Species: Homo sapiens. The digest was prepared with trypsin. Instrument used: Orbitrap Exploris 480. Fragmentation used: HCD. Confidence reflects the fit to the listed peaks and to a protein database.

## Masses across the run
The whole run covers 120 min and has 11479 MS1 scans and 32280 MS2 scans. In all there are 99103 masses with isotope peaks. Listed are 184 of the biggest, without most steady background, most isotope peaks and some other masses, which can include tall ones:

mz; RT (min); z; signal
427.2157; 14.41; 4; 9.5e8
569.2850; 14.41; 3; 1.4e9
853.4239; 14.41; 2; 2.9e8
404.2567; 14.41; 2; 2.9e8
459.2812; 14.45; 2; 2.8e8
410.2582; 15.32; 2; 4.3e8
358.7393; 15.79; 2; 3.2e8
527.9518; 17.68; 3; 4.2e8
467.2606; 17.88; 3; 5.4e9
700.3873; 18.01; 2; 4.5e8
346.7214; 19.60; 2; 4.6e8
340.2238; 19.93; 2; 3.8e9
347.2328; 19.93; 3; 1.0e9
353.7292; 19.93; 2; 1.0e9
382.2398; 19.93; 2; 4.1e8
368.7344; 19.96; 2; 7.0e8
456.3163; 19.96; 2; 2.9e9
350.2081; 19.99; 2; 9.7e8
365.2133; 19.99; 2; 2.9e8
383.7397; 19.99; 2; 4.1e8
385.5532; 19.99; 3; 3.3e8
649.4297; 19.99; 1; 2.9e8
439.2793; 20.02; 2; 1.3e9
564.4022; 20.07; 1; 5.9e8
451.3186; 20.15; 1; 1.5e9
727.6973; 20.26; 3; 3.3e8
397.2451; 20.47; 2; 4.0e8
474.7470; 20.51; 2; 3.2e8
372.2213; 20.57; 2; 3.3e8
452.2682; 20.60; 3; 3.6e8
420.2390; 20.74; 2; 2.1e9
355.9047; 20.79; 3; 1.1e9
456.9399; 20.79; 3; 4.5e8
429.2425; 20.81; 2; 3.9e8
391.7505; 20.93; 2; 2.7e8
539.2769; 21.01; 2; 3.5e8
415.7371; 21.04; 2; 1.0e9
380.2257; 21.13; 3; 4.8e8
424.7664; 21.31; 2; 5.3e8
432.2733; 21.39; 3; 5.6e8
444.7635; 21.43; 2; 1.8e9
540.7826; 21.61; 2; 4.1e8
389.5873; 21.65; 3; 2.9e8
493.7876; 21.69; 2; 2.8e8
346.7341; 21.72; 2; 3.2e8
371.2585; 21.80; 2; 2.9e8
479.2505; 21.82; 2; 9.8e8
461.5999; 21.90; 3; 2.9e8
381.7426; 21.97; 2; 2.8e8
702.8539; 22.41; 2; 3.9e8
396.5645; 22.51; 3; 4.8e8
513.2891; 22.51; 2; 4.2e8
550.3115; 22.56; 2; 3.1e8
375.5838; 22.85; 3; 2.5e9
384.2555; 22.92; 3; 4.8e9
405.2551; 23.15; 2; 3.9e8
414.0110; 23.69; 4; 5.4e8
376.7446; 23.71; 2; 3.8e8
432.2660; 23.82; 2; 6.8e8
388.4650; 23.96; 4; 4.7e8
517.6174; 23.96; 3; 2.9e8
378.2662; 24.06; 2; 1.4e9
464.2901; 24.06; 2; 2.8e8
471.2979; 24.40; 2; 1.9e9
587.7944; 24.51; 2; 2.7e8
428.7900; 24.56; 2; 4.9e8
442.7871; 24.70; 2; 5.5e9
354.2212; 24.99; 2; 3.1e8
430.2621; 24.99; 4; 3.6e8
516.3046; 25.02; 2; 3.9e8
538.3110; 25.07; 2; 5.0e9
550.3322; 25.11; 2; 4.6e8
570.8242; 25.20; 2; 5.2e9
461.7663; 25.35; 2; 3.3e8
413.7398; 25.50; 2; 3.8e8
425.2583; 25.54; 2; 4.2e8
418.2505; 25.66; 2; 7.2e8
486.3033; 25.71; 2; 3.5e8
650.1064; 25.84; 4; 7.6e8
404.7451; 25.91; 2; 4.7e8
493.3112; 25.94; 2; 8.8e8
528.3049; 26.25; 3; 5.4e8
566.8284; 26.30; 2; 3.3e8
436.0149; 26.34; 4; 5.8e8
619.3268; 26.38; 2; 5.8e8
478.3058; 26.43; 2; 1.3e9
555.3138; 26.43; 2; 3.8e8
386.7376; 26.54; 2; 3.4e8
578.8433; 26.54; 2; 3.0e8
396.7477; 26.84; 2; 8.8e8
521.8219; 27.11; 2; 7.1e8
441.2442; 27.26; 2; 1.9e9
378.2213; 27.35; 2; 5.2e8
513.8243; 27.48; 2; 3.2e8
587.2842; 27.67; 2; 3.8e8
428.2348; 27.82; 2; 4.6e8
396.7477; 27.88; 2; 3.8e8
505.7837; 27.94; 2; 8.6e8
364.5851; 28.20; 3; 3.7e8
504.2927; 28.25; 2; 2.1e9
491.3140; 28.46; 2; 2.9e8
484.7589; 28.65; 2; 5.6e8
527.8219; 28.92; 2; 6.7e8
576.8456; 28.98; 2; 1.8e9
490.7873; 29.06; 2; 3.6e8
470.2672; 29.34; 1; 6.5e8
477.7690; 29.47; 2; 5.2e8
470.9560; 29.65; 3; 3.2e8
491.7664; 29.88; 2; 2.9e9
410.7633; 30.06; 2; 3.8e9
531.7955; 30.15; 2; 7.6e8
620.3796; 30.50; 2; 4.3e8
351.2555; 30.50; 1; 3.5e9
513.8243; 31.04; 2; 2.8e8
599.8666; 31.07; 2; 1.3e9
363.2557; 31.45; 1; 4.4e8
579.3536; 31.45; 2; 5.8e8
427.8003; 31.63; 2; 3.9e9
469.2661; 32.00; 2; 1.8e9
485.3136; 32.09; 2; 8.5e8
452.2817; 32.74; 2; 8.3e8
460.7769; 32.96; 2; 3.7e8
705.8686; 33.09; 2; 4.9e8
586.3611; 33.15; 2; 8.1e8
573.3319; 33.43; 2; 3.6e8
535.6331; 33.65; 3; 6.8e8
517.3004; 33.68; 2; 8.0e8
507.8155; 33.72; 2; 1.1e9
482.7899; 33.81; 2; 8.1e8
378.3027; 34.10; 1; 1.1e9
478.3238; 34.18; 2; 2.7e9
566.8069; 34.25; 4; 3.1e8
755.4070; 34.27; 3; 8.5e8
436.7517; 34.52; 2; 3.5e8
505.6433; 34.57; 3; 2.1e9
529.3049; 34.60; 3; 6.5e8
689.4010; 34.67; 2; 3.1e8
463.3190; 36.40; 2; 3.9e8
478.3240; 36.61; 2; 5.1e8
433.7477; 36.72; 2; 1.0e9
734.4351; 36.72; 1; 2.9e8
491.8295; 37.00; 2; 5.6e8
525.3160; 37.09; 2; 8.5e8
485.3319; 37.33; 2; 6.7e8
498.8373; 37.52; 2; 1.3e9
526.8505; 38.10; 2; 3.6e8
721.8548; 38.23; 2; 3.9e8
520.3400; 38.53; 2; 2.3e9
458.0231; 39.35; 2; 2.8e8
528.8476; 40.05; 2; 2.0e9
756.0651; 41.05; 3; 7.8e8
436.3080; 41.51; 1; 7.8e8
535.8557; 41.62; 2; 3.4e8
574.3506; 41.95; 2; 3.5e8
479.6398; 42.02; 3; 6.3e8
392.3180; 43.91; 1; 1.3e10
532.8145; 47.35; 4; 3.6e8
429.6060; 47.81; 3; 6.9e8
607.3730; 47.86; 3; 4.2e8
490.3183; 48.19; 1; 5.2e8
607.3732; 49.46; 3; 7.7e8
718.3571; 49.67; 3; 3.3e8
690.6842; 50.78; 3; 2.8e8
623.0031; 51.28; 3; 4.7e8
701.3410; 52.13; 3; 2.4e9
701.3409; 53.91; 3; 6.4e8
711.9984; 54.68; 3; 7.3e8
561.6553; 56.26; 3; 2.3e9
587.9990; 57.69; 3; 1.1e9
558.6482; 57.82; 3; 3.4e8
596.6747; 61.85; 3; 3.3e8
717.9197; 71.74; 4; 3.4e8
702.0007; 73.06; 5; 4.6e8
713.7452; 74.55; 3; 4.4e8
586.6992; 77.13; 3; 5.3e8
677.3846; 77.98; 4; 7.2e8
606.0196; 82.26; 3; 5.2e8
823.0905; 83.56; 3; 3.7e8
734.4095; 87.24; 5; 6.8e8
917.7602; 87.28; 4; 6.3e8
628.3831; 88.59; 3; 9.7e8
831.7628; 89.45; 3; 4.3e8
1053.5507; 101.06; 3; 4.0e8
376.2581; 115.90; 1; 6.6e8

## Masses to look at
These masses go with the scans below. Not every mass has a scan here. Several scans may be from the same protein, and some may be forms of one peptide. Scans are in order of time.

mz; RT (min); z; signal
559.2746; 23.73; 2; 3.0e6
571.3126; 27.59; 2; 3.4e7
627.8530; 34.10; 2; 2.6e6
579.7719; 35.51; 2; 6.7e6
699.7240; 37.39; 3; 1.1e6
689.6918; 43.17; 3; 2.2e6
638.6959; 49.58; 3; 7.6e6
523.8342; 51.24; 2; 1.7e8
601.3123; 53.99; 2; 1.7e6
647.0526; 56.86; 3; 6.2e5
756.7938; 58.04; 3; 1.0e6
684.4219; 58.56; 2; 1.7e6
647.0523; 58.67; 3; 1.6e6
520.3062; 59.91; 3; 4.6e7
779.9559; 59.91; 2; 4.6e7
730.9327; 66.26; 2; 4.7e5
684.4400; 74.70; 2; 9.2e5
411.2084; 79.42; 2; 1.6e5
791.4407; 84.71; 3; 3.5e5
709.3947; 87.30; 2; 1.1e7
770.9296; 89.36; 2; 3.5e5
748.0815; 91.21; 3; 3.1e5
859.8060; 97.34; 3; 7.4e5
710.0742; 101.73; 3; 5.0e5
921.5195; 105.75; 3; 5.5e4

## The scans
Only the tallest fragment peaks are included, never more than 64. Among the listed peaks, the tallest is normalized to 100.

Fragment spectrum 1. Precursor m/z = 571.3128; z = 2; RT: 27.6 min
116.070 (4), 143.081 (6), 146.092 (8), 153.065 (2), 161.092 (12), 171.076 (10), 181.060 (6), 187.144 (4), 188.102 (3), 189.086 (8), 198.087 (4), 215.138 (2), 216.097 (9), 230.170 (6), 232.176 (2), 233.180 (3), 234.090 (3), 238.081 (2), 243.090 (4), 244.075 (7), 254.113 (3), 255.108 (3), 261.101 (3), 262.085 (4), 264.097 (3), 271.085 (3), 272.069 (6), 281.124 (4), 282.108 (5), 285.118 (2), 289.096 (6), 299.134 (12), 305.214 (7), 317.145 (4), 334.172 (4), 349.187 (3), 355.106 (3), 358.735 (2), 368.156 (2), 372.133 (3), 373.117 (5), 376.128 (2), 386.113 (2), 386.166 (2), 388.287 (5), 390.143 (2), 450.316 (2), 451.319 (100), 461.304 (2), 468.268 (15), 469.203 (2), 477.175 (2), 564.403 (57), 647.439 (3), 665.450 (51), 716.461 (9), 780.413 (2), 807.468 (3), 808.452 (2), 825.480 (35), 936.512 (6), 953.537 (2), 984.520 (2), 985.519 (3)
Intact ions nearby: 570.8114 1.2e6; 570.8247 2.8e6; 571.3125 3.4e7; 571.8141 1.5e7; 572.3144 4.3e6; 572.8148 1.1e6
Peptide candidates:
* TSQC(cam)TLK(tmtpro) (prob. 0.98)
Interpreted peaks:
  161.092 a2
  171.076 b2-H2O
  187.144 internal-TL-CO
  188.102 internal-SQ-CO
  189.086 b2
  198.087 internal-SQ-H2O
  215.138 internal-TL
  216.097 internal-SQ
  234.090 internal-C(cam)T-CO
  244.075 internal-C(cam)T-H2O
  261.101 internal-QC(cam)-CO
  262.085 internal-C(cam)T
  289.096 internal-QC(cam)
  299.134 b3-H2O
  305.214 intact tag
  317.145 b3
  372.133 internal-QC(cam)T-H2O
  376.128 internal-SQC(cam)
  390.143 internal-QC(cam)T
  451.319 y1
  468.268 y5-H2O++
  477.175 b4
  564.403 y2
  647.439 y3-H2O
  665.450 y3
  807.468 y4-H2O
  808.452 y4-NH3
  825.480 y4
  936.512 y5-NH3
  953.537 y5

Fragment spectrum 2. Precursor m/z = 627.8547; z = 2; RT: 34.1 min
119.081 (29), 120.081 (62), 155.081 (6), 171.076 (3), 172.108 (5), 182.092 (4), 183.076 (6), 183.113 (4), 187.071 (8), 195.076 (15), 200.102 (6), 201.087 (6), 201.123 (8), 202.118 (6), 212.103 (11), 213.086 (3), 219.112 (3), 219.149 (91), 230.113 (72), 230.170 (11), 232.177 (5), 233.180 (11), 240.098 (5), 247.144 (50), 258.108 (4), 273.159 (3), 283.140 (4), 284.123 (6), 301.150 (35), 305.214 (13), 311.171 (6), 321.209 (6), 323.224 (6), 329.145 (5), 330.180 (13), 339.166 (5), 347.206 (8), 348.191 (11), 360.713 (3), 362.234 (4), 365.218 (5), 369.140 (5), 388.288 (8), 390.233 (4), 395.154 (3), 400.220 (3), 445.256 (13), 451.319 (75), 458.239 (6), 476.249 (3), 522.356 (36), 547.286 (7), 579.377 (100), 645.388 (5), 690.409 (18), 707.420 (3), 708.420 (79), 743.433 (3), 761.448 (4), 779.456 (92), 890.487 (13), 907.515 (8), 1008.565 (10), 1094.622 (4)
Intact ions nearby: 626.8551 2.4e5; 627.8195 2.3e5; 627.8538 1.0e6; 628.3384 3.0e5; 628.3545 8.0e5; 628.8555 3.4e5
Peptide candidates:
* FVTQAEGAK(tmtpro) (prob. 0.99)
Interpreted peaks:
  120.081 Imm-F
  172.108 internal-QA-CO
  183.076 internal-AE-H2O
  183.113 internal-VT-H2O
  187.071 internal-EG
  200.102 internal-QA
  201.087 internal-AE
  201.123 internal-VT
  202.118 internal-TQ-CO
  212.103 internal-TQ-H2O
  219.149 a2
  230.113 internal-TQ
  240.098 internal-AEG-H2O
  247.144 b2
  258.108 internal-AEG
  283.140 internal-TQA-H2O
  301.150 internal-TQA
  305.214 intact tag
  329.145 internal-QAE
  330.180 b3-H2O
  348.191 b3
  390.233 y5++
  400.220 internal-VTQA
  445.256 y6-H2O++
  451.319 y1
  458.239 b4-H2O
  476.249 b4
  522.356 y2
  547.286 b5
  579.377 y3
  690.409 y4-H2O
  708.420 y4
  761.448 y5-H2O
  779.456 y5
  890.487 y6-NH3
  907.515 y6
  1008.565 y7

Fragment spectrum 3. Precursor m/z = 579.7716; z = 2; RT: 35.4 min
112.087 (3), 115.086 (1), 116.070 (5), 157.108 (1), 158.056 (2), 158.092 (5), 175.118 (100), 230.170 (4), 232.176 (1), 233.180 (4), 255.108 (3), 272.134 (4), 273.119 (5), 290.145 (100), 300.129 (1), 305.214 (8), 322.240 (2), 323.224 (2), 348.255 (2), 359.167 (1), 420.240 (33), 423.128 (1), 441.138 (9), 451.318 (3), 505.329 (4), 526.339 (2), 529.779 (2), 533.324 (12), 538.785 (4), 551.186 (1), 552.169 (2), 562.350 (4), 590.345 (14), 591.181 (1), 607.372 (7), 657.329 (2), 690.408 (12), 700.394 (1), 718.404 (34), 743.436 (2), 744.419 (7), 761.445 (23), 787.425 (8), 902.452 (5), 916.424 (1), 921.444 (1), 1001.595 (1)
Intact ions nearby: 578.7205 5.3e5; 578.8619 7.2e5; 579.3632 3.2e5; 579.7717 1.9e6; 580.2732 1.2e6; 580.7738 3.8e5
Peptide candidates:
* (tmtpro)-DLGQC(triox)DR (prob. 0.90)
Interpreted peaks:
  112.087 Imm-R-NH3
  157.108 y1-H2O
  158.092 y1-NH3
  175.118 y1
  272.134 y2-H2O
  273.119 y2-NH3
  290.145 y2
  305.214 intact tag
  420.240 b1
  423.128 y3-H2O
  441.138 y3
  505.329 a2
  533.324 b2
  551.186 y4-H2O
  552.169 y4-NH3
  562.350 a3
  590.345 b3
  690.408 a4
  700.394 b4-H2O
  718.404 b4

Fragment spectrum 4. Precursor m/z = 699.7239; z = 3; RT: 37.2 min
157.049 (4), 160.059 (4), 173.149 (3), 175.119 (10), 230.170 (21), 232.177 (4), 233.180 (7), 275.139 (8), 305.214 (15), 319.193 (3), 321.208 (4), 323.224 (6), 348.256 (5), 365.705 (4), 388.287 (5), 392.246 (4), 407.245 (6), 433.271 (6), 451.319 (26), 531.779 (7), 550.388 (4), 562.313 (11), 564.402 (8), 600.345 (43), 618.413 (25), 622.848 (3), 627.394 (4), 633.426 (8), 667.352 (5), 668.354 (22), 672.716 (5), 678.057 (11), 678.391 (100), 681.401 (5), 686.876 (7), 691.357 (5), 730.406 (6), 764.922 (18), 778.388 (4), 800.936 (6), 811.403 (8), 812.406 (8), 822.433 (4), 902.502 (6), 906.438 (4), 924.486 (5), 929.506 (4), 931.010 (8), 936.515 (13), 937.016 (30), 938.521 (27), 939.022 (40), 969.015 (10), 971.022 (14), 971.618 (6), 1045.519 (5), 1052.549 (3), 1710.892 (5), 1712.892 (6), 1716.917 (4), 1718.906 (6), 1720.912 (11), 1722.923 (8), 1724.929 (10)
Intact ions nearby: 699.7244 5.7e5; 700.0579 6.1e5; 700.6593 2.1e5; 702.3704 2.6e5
Peptide candidates:
* (tmtpro)-QEESQRPIQM(ox)VK(tmtpro) (prob. 0.90)
Interpreted peaks:
  305.214 intact tag
  433.271 b1
  451.319 y1
  531.779 b6++
  550.388 y2
  562.313 b2
  633.426 y3-CH4SO
  678.391 precursor-CH4SO+++
  691.357 b3
  778.388 b4
  971.618 y6-CH4SO
  1045.519 b6-NH3

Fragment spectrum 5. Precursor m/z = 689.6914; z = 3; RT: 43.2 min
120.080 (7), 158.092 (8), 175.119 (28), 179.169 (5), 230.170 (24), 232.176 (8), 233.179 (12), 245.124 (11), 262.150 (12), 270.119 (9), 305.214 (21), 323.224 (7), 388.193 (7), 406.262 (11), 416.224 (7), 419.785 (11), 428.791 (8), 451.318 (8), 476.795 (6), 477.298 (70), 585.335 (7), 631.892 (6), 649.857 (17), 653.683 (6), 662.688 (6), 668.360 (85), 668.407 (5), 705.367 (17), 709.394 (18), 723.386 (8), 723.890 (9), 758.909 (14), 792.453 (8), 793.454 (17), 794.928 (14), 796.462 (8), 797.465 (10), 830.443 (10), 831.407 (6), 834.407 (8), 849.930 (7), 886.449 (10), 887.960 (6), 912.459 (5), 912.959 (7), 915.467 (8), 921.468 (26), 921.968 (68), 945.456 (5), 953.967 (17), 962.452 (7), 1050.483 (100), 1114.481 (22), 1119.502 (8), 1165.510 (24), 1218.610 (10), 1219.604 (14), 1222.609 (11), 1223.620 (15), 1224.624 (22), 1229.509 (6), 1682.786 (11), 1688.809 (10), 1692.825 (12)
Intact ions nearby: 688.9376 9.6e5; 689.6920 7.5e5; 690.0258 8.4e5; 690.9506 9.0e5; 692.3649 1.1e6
Peptide candidates:
* (tmtpro)-TK(tmtpro)N(deam)SEEFAAAM(ox)SR (prob. 0.99)
Interpreted peaks:
  120.080 Imm-F
  158.092 y1-NH3
  175.119 y1
  245.124 y2-NH3
  262.150 y2
  305.214 intact tag
  406.262 b1
  416.224 y4-CH4SO
  419.785 b2++
  477.298 b3++
  585.335 b5++
  649.857 b6++
  668.360 precursor-CH4SO+++
  705.367 y7-CH4SO
  723.386 b7++
  723.890 b7++ M+1
  758.909 b8++
  831.407 y12++
  834.407 y8-CH4SO
  1050.483 y10-CH4SO
  1114.481 y10
  1165.510 y11-CH4SO
  1229.509 y11

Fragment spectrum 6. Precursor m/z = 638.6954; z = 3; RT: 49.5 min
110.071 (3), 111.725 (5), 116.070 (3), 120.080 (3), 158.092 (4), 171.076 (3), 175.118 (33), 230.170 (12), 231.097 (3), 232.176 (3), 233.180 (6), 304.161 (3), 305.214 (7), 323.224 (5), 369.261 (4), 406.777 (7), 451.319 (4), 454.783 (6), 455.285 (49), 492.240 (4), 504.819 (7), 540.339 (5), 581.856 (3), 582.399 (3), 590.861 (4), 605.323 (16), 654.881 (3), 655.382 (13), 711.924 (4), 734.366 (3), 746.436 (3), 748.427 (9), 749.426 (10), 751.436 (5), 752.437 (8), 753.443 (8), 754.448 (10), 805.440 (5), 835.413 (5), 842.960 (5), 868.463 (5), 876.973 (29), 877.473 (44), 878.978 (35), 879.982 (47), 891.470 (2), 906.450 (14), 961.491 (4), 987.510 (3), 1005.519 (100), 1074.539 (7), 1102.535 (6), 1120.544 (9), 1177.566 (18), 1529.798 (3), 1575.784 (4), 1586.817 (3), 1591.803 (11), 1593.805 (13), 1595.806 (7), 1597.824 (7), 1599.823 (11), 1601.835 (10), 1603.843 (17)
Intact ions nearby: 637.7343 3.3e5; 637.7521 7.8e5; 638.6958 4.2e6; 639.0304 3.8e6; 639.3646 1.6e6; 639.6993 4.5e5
Peptide candidates:
* (tmtpro)-K(tmtpro)GN(deam)VATEISTER (prob. 0.99)
Interpreted peaks:
  158.092 y1-NH3
  175.118 y1
  231.097 internal-TE
  304.161 y2
  305.214 intact tag
  369.261 b1++
  455.285 b3++
  492.240 y4
  504.819 b4++
  540.339 b5++
  581.856 b6-H2O++
  590.861 b6++
  605.323 y5
  655.382 b7++
  711.924 b8++
  734.366 y6
  746.436 b9-H2O++
  835.413 y7
  906.450 y8
  987.510 y9-H2O
  1005.519 y9
  1102.535 y10-H2O
  1120.544 y10
  1177.566 y11

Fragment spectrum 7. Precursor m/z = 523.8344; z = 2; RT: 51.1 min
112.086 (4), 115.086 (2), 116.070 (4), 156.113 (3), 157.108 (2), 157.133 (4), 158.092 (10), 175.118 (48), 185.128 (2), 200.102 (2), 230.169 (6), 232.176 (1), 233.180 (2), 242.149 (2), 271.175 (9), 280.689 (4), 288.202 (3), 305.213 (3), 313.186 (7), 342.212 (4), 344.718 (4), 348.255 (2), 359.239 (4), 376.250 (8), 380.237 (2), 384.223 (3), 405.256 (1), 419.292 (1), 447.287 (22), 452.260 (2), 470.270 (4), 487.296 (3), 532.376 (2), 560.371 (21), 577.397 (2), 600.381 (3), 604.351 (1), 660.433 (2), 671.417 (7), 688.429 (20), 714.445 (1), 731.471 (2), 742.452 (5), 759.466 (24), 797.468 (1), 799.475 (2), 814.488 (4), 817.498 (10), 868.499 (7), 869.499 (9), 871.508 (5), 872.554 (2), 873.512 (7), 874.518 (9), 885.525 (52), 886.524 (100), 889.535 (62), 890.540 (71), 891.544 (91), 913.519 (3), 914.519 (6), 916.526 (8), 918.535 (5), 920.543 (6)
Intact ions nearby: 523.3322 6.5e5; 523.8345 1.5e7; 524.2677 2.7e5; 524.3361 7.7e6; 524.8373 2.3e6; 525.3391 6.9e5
Peptide candidates:
* (tmtpro)-AAIQALR (prob. 0.50)
* (tmtpro)-AALQAIR (prob. 0.50)
I/L variants: identical fragment masses.
Interpreted peaks for the leading candidate:
  112.086 Imm-R-NH3
  157.108 y1-H2O
  158.092 y1-NH3
  175.118 y1
  271.175 y2-NH3
  288.202 y2
  305.213 intact tag
  313.186 internal-AIQ
  342.212 y3-NH3
  348.255 a1
  359.239 y3
  376.250 b1
  384.223 internal-AIQA
  419.292 a2
  447.287 b2
  470.270 y4-NH3
  487.296 y4
  532.376 a3
  560.371 b3
  600.381 y5
  660.433 a4
  671.417 y6
  688.429 b4
  731.471 a5
  759.466 b5
  872.554 b6

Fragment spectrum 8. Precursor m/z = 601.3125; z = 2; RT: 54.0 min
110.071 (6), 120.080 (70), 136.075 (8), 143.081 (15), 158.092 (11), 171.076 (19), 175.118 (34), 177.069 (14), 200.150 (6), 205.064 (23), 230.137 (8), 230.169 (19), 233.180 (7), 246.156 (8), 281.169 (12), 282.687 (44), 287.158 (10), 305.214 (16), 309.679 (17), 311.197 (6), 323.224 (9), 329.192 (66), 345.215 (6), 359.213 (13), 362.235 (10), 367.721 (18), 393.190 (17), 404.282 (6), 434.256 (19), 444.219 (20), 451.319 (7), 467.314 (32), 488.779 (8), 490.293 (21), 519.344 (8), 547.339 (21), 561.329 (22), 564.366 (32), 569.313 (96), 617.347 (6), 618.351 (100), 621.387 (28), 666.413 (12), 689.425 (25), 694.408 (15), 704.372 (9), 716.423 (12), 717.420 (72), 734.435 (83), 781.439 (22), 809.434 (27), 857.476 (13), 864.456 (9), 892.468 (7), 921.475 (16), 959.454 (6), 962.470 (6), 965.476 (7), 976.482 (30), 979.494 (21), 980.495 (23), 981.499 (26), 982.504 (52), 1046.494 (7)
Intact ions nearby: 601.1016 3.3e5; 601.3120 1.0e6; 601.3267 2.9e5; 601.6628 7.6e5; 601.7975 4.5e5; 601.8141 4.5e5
Peptide candidates:
* (tmtpro)-EIFN(deam)M(ox)AR (prob. 0.85)
Interpreted peaks:
  120.080 Imm-F
  158.092 y1-NH3
  175.118 y1
  246.156 y2
  305.214 intact tag
  329.192 y3-CH4SO
  393.190 y3
  434.256 b1
  444.219 y4-CH4SO
  519.344 a2
  547.339 b2
  569.313 precursor-CH4SO++
  666.413 a3
  694.408 b3
  704.372 y6-CH4SO
  781.439 a4
  809.434 b4
  892.468 b5-CH4SO

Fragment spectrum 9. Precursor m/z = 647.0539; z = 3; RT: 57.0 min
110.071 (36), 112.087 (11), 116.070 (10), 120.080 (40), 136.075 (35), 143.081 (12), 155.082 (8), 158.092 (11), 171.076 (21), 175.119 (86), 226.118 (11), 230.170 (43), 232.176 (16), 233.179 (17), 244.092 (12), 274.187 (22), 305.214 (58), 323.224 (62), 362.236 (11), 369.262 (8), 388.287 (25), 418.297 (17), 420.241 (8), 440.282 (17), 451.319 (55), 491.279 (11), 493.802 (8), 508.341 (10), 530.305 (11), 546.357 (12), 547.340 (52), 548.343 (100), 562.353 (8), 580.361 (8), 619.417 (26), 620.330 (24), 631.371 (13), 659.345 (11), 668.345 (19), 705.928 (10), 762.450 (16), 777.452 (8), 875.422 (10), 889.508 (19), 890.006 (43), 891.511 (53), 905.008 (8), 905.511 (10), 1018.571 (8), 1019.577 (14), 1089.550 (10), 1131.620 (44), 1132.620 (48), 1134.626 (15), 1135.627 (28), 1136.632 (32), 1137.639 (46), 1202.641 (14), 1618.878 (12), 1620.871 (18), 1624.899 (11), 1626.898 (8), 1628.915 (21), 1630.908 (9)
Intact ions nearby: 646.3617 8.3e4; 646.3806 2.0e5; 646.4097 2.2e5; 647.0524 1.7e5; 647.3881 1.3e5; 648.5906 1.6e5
Peptide candidates:
* (tmtpro)-K(tmtpro)LTISEQ(deam)NIQR (prob. 0.70)
* (tmtpro)-K(tmtpro)LTISEQN(deam)IQR (prob. 0.10)
Too few site-determining ions to place the modification firmly.
Interpreted peaks for the leading candidate:
  112.087 Imm-R-NH3
  158.092 y1-NH3
  175.119 y1
  305.214 intact tag
  369.262 b1++
  530.305 y4
  659.345 y5
  762.450 b8++
  875.422 y7
  1089.550 y9
  1202.641 y10

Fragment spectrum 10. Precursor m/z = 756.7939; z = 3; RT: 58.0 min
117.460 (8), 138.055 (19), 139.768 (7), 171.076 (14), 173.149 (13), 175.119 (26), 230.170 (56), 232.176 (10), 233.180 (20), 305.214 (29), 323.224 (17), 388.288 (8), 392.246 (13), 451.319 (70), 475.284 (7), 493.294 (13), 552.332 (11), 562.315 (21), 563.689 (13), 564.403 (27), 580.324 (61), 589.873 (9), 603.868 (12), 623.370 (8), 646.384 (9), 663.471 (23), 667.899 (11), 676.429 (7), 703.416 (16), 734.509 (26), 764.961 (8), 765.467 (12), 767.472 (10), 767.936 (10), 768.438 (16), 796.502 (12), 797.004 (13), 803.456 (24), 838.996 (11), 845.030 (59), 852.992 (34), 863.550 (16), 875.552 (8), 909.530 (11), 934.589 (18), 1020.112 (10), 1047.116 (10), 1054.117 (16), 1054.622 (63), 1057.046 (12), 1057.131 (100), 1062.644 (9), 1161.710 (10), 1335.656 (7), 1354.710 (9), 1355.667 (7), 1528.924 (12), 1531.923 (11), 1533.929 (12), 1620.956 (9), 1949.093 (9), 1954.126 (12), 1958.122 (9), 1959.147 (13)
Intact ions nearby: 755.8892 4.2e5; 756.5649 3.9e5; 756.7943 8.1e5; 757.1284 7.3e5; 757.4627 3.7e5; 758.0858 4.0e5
Peptide candidates:
* (tmtpro)-STSPPK(tmtpro)QAEAVLK(tmtpro) (prob. 0.99)
Interpreted peaks:
  305.214 intact tag
  392.246 b1
  451.319 y1
  475.284 b2-H2O
  493.294 b2
  552.332 a3
  562.315 b3-H2O
  563.689 y10+++
  564.403 y2
  580.324 b3
  603.868 b6++
  663.471 y3
  667.899 b7++
  703.416 b8++
  734.509 y4
  767.936 b9++
  768.438 b9++ M+1
  796.502 y9++
  797.004 y9++ M+1
  803.456 b10++
  845.030 y10++
  852.992 b11++
  863.550 y5
  909.530 b12++
  934.589 y6
  1062.644 y7

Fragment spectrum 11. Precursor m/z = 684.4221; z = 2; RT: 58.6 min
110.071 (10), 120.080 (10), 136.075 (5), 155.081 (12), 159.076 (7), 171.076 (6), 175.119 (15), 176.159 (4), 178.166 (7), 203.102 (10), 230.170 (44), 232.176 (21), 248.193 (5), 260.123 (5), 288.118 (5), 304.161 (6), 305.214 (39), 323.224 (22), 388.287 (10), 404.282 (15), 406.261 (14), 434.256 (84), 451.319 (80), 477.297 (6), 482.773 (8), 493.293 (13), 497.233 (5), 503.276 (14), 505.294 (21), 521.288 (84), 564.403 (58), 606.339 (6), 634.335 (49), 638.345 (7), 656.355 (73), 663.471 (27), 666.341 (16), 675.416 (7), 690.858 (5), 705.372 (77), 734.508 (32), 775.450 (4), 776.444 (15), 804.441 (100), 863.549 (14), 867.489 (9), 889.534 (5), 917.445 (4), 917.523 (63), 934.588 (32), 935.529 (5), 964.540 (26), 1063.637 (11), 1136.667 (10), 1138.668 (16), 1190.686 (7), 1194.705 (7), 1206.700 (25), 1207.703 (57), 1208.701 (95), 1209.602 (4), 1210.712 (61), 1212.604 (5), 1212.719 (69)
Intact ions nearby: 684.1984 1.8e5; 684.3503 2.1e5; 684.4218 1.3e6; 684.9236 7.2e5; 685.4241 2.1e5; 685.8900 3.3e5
Against scan 10, the neutral mass is about 900.53 Da lighter. Shared peaks include scan 10's y1, y2, y3, y4, y5 and y6.
Peptide candidates:
* (tmtpro)-Q(deam)AEAVLK(tmtpro) (prob. 0.99)
Interpreted peaks:
  305.214 intact tag
  406.261 a1
  434.256 b1
  451.319 y1
  477.297 a2
  505.294 b2
  564.403 y2
  606.339 a3
  634.335 b3
  663.471 y3
  675.416 precursor-H2O++
  705.372 b4
  734.508 y4
  776.444 a5
  804.441 b5
  863.549 y5
  889.534 a6
  917.523 b6
  934.588 y6

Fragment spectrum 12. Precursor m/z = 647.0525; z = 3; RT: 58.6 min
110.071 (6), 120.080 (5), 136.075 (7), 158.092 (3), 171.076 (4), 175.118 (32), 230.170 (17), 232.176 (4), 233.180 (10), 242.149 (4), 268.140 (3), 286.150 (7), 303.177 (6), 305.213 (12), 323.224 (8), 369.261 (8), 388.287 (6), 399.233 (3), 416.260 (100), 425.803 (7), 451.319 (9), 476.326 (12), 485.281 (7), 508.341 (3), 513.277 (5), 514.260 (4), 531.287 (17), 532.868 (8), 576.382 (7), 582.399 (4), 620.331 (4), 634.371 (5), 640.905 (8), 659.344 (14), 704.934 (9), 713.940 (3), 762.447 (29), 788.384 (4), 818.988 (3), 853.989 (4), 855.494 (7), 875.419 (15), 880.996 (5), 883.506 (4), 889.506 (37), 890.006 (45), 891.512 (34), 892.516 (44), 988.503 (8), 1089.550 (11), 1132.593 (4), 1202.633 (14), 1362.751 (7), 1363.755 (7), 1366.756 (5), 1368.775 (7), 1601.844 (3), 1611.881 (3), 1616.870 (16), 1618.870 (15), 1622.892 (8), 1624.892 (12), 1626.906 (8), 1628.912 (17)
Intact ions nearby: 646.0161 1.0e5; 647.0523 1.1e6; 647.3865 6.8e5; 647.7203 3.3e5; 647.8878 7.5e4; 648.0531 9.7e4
Peptide candidates:
* (tmtpro)-K(tmtpro)LTISEQN(deam)IQR (prob. 0.99)
Interpreted peaks:
  158.092 y1-NH3
  175.118 y1
  242.149 internal-IQ
  286.150 y2-NH3
  303.177 y2
  305.213 intact tag
  369.261 b1++
  399.233 y3-NH3
  416.260 y3
  425.803 b2++
  476.326 b3++
  513.277 y4-H2O
  514.260 y4-NH3
  531.287 y4
  532.868 b4++
  576.382 b5++
  640.905 b6++
  659.344 y5
  704.934 b7++
  762.447 b8++
  788.384 y6
  818.988 b9++
  875.419 y7
  988.503 y8
  1089.550 y9
  1202.633 y10

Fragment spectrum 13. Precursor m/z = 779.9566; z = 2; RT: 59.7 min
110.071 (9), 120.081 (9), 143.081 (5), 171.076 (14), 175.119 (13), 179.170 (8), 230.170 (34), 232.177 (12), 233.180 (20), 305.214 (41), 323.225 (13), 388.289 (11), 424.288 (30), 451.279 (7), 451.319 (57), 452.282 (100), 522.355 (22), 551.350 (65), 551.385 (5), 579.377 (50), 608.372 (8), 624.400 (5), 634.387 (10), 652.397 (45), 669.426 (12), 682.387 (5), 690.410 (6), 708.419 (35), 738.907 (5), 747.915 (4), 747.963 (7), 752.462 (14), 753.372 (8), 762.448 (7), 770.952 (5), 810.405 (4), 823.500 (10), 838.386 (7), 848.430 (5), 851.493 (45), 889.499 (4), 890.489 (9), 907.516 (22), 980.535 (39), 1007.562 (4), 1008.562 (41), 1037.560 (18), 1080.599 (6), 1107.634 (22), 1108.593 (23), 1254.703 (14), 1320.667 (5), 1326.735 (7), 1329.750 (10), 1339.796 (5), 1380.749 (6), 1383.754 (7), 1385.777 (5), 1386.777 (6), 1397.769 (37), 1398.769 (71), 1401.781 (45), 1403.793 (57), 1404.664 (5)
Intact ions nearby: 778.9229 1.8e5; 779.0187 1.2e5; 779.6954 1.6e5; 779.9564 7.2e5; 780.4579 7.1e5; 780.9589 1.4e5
Relative to scan 2, this peptide measures about 304.20 Da heavier. The peaks in common include scan 2's y1, y2, y3, y4, y6 and y7. Moved by the same mass: that scan's b2 to 551.350, b3 to 652.397, b5 to 851.493.
Peptide candidates:
* (tmtpro)-FVTQAEGAK(tmtpro) (prob. 0.99)
Interpreted peaks:
  120.081 Imm-F
  305.214 intact tag
  424.288 a1
  451.319 y1
  452.282 b1
  522.355 y2
  551.350 b2
  579.377 y3
  624.400 a3
  634.387 b3-H2O
  652.397 b3
  690.410 y4-H2O
  708.419 y4
  762.448 b4-H2O
  770.952 precursor-H2O++
  823.500 a5
  851.493 b5
  889.499 y6-H2O
  890.489 y6-NH3
  907.516 y6
  980.535 b6
  1008.562 y7
  1037.560 b7
  1080.599 a8
  1107.634 y8
  1108.593 b8

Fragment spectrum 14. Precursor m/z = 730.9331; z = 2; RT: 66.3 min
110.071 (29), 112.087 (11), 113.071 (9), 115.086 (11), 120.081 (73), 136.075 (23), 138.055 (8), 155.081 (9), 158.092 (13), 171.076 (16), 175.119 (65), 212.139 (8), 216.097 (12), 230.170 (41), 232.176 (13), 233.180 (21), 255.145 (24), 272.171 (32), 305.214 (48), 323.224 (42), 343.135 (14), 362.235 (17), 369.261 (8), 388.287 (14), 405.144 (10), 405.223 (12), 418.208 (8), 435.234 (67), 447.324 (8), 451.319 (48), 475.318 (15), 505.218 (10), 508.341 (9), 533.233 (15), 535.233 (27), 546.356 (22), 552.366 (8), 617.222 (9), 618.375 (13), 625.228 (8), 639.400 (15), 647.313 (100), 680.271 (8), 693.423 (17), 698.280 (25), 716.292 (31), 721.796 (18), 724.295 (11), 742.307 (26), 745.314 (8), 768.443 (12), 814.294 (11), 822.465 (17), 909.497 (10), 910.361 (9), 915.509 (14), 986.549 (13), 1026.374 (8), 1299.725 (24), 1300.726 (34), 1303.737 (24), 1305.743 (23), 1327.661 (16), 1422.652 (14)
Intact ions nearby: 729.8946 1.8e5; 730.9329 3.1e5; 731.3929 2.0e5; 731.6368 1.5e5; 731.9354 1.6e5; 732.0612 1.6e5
Peptide candidates:
* (tmtpro)-GLAFESTK(tmtpro) (prob. 0.99)
Interpreted peaks:
  120.081 Imm-F
  305.214 intact tag
  362.235 b1
  447.324 a2
  451.319 y1
  475.318 b2
  546.356 b3
  552.366 y2
  639.400 y3
  693.423 b4
  768.443 y4
  822.465 b5
  909.497 b6
  915.509 y5
  986.549 y6

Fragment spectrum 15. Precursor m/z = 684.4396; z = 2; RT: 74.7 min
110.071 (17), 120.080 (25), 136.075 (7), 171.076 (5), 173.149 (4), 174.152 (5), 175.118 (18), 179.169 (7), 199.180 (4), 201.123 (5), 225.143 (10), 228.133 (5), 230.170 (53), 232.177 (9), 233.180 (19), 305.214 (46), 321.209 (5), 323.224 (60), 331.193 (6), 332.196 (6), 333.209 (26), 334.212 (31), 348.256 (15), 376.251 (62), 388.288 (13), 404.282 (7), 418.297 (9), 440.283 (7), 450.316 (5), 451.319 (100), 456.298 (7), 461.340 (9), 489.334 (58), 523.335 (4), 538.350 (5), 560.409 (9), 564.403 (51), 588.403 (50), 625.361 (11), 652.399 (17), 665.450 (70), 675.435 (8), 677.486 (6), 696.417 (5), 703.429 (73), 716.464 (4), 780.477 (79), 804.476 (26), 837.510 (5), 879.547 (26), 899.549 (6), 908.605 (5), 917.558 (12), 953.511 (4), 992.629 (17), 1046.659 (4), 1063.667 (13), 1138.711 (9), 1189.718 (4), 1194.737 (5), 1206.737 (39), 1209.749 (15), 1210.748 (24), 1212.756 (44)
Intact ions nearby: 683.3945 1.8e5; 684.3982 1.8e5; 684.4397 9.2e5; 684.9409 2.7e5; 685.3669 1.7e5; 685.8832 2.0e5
Peptide candidates:
* (tmtpro)-ALVDTLK(tmtpro) (prob. 0.99)
Interpreted peaks:
  305.214 intact tag
  348.256 a1
  376.251 b1
  451.319 y1
  461.340 a2
  489.334 b2
  560.409 a3
  564.403 y2
  588.403 b3
  665.450 y3
  675.435 precursor-H2O++
  703.429 b4
  780.477 y4
  804.476 b5
  879.547 y5
  899.549 b6-H2O
  917.558 b6
  992.629 y6

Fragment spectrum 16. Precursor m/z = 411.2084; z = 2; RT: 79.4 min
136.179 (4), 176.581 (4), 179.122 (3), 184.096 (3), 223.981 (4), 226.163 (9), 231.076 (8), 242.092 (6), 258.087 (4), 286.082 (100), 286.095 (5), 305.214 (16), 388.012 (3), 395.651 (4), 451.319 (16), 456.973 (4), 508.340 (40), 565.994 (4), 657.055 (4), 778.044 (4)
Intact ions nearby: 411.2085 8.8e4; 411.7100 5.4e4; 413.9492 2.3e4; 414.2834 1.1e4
Peptide candidates: unassigned

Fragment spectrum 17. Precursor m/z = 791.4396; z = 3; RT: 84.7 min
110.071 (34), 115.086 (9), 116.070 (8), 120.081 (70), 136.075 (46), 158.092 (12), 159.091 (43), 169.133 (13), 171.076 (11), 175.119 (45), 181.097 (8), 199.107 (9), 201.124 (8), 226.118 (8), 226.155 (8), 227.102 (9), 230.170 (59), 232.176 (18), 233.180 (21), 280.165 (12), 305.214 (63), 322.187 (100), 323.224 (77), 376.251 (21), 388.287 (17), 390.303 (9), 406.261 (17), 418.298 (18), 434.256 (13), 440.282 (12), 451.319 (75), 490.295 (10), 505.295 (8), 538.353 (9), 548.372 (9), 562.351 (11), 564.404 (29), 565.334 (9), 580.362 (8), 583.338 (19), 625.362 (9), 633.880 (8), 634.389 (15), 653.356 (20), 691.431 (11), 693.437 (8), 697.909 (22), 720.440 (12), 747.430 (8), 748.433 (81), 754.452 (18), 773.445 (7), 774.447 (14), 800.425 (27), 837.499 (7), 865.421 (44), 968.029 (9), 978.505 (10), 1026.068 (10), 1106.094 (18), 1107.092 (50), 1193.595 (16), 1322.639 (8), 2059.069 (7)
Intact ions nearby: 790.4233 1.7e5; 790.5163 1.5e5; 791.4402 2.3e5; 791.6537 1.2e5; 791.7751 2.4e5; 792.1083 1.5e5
Peptide candidates:
* (tmtpro)-EALK(tmtpro)ESQLPTVMDFR (prob. 0.99)
Interpreted peaks:
  120.081 Imm-F
  158.092 y1-NH3
  175.119 y1
  305.214 intact tag
  322.187 y2
  406.261 a1
  434.256 b1
  505.295 b2
  625.362 b6-NH3++
  633.880 b6++
  697.909 b7++
  754.452 b8++
  865.421 y7
  978.505 y8
  1026.068 b13++
  1193.595 y10
  1322.639 y11

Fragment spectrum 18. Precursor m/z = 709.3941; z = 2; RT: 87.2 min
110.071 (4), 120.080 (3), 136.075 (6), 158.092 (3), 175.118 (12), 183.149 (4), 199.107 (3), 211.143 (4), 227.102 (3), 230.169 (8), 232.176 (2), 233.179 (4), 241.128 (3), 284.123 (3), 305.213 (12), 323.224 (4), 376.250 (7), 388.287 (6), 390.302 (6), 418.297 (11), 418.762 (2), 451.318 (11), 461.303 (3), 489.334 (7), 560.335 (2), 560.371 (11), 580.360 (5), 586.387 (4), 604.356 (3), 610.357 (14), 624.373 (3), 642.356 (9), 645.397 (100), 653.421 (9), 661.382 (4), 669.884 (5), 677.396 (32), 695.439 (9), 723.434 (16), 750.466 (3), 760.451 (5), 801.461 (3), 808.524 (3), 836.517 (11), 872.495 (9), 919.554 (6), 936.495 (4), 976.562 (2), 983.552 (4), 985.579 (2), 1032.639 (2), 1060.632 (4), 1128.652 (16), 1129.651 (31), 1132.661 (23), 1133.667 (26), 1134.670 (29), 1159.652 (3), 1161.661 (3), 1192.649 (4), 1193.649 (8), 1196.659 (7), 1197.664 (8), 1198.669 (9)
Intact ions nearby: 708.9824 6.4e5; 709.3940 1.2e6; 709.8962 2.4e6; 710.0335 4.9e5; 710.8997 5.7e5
Peptide candidates:
* (tmtpro)-LAAYLM(ox)LM(ox)R (prob. 0.90)
Interpreted peaks:
  136.075 Imm-Y
  158.092 y1-NH3
  175.118 y1
  305.213 intact tag
  390.302 a1
  418.297 b1
  489.334 b2
  560.371 b3
  677.396 precursor-CH4SO++
  695.439 a4
  723.434 b4
  808.524 a5
  836.517 b5
  919.554 b6-CH4SO
  936.495 y8-CH4SO
  983.552 b6
  1032.639 b7-CH4SO

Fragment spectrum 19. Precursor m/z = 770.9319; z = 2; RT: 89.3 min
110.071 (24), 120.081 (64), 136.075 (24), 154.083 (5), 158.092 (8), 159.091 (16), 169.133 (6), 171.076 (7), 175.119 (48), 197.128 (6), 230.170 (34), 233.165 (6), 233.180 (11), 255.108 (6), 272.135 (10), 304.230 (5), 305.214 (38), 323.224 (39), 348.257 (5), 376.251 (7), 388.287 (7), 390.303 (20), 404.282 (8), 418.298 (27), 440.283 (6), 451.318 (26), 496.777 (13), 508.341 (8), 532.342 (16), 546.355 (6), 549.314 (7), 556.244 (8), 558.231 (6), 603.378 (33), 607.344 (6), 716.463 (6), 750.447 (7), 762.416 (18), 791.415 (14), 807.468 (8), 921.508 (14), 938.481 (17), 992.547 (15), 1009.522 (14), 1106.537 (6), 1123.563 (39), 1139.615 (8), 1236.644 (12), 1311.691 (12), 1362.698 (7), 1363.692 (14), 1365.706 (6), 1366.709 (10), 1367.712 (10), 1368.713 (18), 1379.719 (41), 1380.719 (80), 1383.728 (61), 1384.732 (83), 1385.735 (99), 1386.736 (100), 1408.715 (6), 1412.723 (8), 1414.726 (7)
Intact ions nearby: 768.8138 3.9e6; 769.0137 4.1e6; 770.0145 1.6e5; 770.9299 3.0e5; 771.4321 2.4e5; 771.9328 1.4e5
Peptide candidates:
* (tmtpro)-LNAFGNAFLNR (prob. 0.99)
Interpreted peaks:
  120.081 Imm-F
  158.092 y1-NH3
  175.119 y1
  272.135 y2-NH3
  305.214 intact tag
  390.303 a1
  418.298 b1
  532.342 b2
  549.314 y4
  603.378 b3
  750.447 b4
  762.416 precursor-NH3++
  791.415 y7
  807.468 b5
  921.508 b6
  938.481 y8
  992.547 b7
  1009.522 y9
  1106.537 y10-NH3
  1123.563 y10
  1139.615 b8

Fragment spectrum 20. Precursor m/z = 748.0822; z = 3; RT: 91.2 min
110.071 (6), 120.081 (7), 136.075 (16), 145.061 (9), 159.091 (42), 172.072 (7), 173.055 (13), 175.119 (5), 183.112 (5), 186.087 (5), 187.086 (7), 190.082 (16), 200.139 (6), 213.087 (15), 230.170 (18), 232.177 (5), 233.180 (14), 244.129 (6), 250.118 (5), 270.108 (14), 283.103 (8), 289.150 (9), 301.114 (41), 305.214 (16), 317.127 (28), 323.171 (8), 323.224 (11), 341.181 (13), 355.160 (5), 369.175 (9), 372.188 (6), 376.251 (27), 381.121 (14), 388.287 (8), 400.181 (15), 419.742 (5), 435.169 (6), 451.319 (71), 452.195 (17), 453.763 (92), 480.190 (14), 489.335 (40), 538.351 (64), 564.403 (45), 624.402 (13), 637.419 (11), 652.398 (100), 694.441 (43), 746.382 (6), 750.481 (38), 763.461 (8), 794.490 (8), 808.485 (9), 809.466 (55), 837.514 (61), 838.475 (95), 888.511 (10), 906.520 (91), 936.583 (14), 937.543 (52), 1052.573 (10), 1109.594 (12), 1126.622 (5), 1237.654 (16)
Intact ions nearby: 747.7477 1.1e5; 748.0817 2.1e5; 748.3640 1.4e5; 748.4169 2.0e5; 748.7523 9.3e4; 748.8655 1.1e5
Peptide candidates:
* (tmtpro)-ALYWVN(deam)GQVPDGVSK(tmtpro) (prob. 0.99)
Interpreted peaks:
  136.075 Imm-Y
  145.061 internal-N(deam)G-CO
  159.091 Imm-W
  173.055 internal-N(deam)G
  186.087 internal-GQ
  213.087 internal-PD
  244.129 internal-GVS
  270.108 internal-PDG
  301.114 internal-N(deam)GQ
  305.214 intact tag
  369.175 internal-VPDG
  376.251 b1
  400.181 internal-VN(deam)GQ
  451.319 y1
  453.763 y6++
  489.335 b2
  538.351 y2
  624.402 a3
  637.419 y3
  652.398 b3
  694.441 y4
  809.466 y5
  838.475 b4
  888.511 y6-H2O
  906.520 y6
  937.543 b5
  1052.573 b6
  1109.594 b7
  1237.654 b8

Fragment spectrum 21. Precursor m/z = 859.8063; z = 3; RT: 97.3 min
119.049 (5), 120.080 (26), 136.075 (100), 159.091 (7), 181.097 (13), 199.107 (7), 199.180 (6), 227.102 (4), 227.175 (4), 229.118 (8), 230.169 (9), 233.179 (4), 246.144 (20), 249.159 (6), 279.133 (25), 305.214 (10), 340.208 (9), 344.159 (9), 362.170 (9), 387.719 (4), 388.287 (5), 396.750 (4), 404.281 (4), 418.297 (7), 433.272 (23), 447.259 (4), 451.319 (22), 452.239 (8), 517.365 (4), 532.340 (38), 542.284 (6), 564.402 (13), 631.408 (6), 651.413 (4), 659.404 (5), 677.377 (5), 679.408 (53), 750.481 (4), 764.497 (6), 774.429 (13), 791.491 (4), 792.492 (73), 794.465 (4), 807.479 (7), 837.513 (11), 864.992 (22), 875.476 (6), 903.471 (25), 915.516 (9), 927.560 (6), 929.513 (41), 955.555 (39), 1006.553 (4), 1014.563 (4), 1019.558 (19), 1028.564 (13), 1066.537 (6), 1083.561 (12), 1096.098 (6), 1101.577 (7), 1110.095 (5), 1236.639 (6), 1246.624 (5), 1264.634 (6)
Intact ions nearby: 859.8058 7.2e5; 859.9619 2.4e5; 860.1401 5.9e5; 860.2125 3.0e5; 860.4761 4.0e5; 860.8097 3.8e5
Peptide candidates:
* (tmtpro)-QVFLYPEK(tmtpro)DEPTYILN (prob. 0.99)
Interpreted peaks:
  120.080 Imm-F
  136.075 Imm-Y
  181.097 internal-PT-H2O
  199.107 internal-PT
  199.180 internal-IL-CO
  227.102 internal-PE
  227.175 internal-IL
  229.118 y2-NH3
  246.144 y2
  305.214 intact tag
  344.159 internal-PTY-H2O
  362.170 internal-PTY
  433.272 b1
  532.340 b2
  651.413 a3
  659.404 internal-PEK(tmtpro)
  677.377 internal-EK(tmtpro)D
  679.408 b3
  764.497 a4
  774.429 internal-PEK(tmtpro)D
  792.492 b4
  807.479 b8++
  864.992 b9++
  903.471 internal-PEK(tmtpro)DE
  927.560 a5
  929.513 b10++
  955.555 b5
  1019.558 b12-H2O++
  1028.564 b12++
  1101.577 b13-NH3++
  1110.095 b13++

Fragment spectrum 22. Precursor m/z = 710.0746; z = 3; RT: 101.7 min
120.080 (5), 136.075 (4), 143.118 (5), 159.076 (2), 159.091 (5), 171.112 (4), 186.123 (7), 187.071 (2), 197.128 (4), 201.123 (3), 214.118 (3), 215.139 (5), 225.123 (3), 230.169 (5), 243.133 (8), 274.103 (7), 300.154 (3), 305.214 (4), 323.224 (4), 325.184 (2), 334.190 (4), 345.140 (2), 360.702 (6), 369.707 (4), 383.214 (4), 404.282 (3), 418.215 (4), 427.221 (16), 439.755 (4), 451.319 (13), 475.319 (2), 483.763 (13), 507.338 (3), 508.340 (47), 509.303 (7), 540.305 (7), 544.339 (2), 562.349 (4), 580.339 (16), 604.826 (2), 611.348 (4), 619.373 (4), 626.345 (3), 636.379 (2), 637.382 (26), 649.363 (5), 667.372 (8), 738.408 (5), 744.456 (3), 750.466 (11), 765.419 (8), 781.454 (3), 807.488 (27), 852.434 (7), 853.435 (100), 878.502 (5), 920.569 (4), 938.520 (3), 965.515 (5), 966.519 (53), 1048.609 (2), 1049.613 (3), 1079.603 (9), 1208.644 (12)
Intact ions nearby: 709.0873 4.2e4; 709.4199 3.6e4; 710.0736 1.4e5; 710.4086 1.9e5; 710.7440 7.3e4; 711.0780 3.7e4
Peptide candidates:
* (tmtpro)-GFASADLIEIGLEGK(tmtpro) (prob. 0.99)
Interpreted peaks:
  120.080 Imm-F
  143.118 internal-IG-CO
  159.076 internal-AS
  171.112 internal-IG
  187.071 internal-AD
  215.139 internal-IE-CO
  225.123 internal-IE-H2O
  243.133 internal-IE
  274.103 internal-SAD
  300.154 internal-ADL
  305.214 intact tag
  345.140 internal-ASAD
  451.319 y1
  508.340 y2
  509.303 b2
  580.339 b3
  619.373 y3-H2O
  637.382 y3
  649.363 b4-H2O
  667.372 b4
  738.408 b5
  750.466 y4
  807.488 y5
  853.435 b6
  920.569 y6
  938.520 a7
  966.519 b7
  1049.613 y7
  1079.603 b8
  1208.644 b9

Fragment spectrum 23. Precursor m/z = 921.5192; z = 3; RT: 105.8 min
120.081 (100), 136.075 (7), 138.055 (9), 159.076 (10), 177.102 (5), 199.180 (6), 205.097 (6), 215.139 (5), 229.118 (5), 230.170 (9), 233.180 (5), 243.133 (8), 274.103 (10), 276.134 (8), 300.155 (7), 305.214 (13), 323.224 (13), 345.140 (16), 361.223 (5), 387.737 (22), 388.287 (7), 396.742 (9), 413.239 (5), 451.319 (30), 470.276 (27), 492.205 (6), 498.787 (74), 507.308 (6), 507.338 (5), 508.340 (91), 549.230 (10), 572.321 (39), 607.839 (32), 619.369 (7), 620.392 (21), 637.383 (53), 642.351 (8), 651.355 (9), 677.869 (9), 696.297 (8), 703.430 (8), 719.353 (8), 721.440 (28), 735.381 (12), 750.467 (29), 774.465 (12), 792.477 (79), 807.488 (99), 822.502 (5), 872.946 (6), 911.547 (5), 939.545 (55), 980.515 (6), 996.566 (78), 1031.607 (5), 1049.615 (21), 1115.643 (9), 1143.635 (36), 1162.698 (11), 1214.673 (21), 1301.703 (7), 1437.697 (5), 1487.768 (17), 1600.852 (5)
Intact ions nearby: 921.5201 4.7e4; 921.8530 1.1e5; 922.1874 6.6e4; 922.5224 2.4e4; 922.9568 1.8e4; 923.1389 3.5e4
Against scan 22, this peptide measures about 634.33 Da heavier. Shared peaks include scan 22's y1, y2, y3, y4, y5 and y7. Moved by the same mass: scan 22's b2 to 1143.635 (b8 here), b3 to 1214.673 (b9 here), b4 to 1301.703 (b10 here), b6 to 1487.768 (b12 here), b7 to 1600.852 (b13 here).
Peptide candidates:
* (tmtpro)-TTLTAFGFASADLIEIGLEGK(tmtpro) (prob. 0.99)
Interpreted peaks:
  120.081 Imm-F
  159.076 internal-AS
  177.102 internal-FG-CO
  205.097 internal-FG
  215.139 internal-TL
  229.118 internal-DL
  243.133 internal-IE
  274.103 internal-SAD
  276.134 internal-AFG
  300.155 internal-ADL
  305.214 intact tag
  345.140 internal-ASAD
  413.239 internal-ADLI
  451.319 y1
  507.308 b2
  508.340 y2
  619.369 y3-H2O
  620.392 b3
  637.383 y3
  703.430 b4-H2O
  721.440 b4
  750.467 y4
  774.465 b5-H2O
  792.477 b5
  807.488 y5
  911.547 a6
  939.545 b6
  996.566 b7
  1031.607 y7-H2O
  1049.615 y7
  1115.643 a8
  1143.635 b8
  1162.698 y8
  1214.673 b9
  1301.703 b10
  1487.768 b12
  1600.852 b13

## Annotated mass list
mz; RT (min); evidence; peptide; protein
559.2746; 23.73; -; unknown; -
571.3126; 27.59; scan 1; TSQC(cam)TLK(tmtpro); APOB
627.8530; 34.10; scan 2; FVTQAEGAK(tmtpro); APOB
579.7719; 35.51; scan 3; (tmtpro)-DLGQC(triox)DR; APOB
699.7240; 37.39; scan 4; (tmtpro)-QEESQRPIQM(ox)VK(tmtpro); EHD3
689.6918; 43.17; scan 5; (tmtpro)-TK(tmtpro)N(deam)SEEFAAAM(ox)SR; APOB
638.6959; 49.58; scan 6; (tmtpro)-K(tmtpro)GN(deam)VATEISTER; APOB
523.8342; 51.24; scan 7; (tmtpro)-AAIQALR (I or L uncertain); APOB (or a close relative)
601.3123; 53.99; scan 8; (tmtpro)-EIFN(deam)M(ox)AR; APOB
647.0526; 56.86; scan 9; (tmtpro)-K(tmtpro)LTISEQ(deam)NIQR (uncertain); APOB, if the peptide is right
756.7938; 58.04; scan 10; (tmtpro)-STSPPK(tmtpro)QAEAVLK(tmtpro); APOB
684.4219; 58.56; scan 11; (tmtpro)-Q(deam)AEAVLK(tmtpro); APOB
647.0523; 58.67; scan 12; (tmtpro)-K(tmtpro)LTISEQN(deam)IQR; APOB
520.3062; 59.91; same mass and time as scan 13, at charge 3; (tmtpro)-FVTQAEGAK(tmtpro); APOB
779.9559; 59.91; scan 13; (tmtpro)-FVTQAEGAK(tmtpro); APOB
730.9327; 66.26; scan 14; (tmtpro)-GLAFESTK(tmtpro); APOB
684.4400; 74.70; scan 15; (tmtpro)-ALVDTLK(tmtpro); APOB (or a close relative)
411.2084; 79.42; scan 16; unknown; -
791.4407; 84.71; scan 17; (tmtpro)-EALK(tmtpro)ESQLPTVMDFR; APOB
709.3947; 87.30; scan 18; (tmtpro)-LAAYLM(ox)LM(ox)R; APOB
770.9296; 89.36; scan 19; (tmtpro)-LNAFGNAFLNR; EHD3 (or a close relative)
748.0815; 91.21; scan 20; (tmtpro)-ALYWVN(deam)GQVPDGVSK(tmtpro); APOB
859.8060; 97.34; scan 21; (tmtpro)-QVFLYPEK(tmtpro)DEPTYILN; APOB
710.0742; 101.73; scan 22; (tmtpro)-GFASADLIEIGLEGK(tmtpro); APOB
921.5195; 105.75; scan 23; (tmtpro)-TTLTAFGFASADLIEIGLEGK(tmtpro); APOB

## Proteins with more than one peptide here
- Scans 1, 2, 3, 5, 6, 7, 8, 10, 11, 12, 13, 14, 15, 17, 18, 20, 21, 22 and 23: 18 peptides of Apolipoprotein B-100 (APOB, P04114). These scans cover residues 94-100, 116-128, 140-155, 196-214, 307-327, 334-344, 428-434, 526-532, 559-567, 617-631, 675-695, 718-732 and 1028-1043 of its 4563 residues. 2 of the peptides could also come from a close relative. Scan 9 may belong here too.
- Scans 4 and 19: 2 peptides of EH domain-containing protein 3 (EHD3, Q9NZN3). These scans cover residues 125-135 and 399-410 of its 535 residues. 1 of the peptides could also come from a close relative.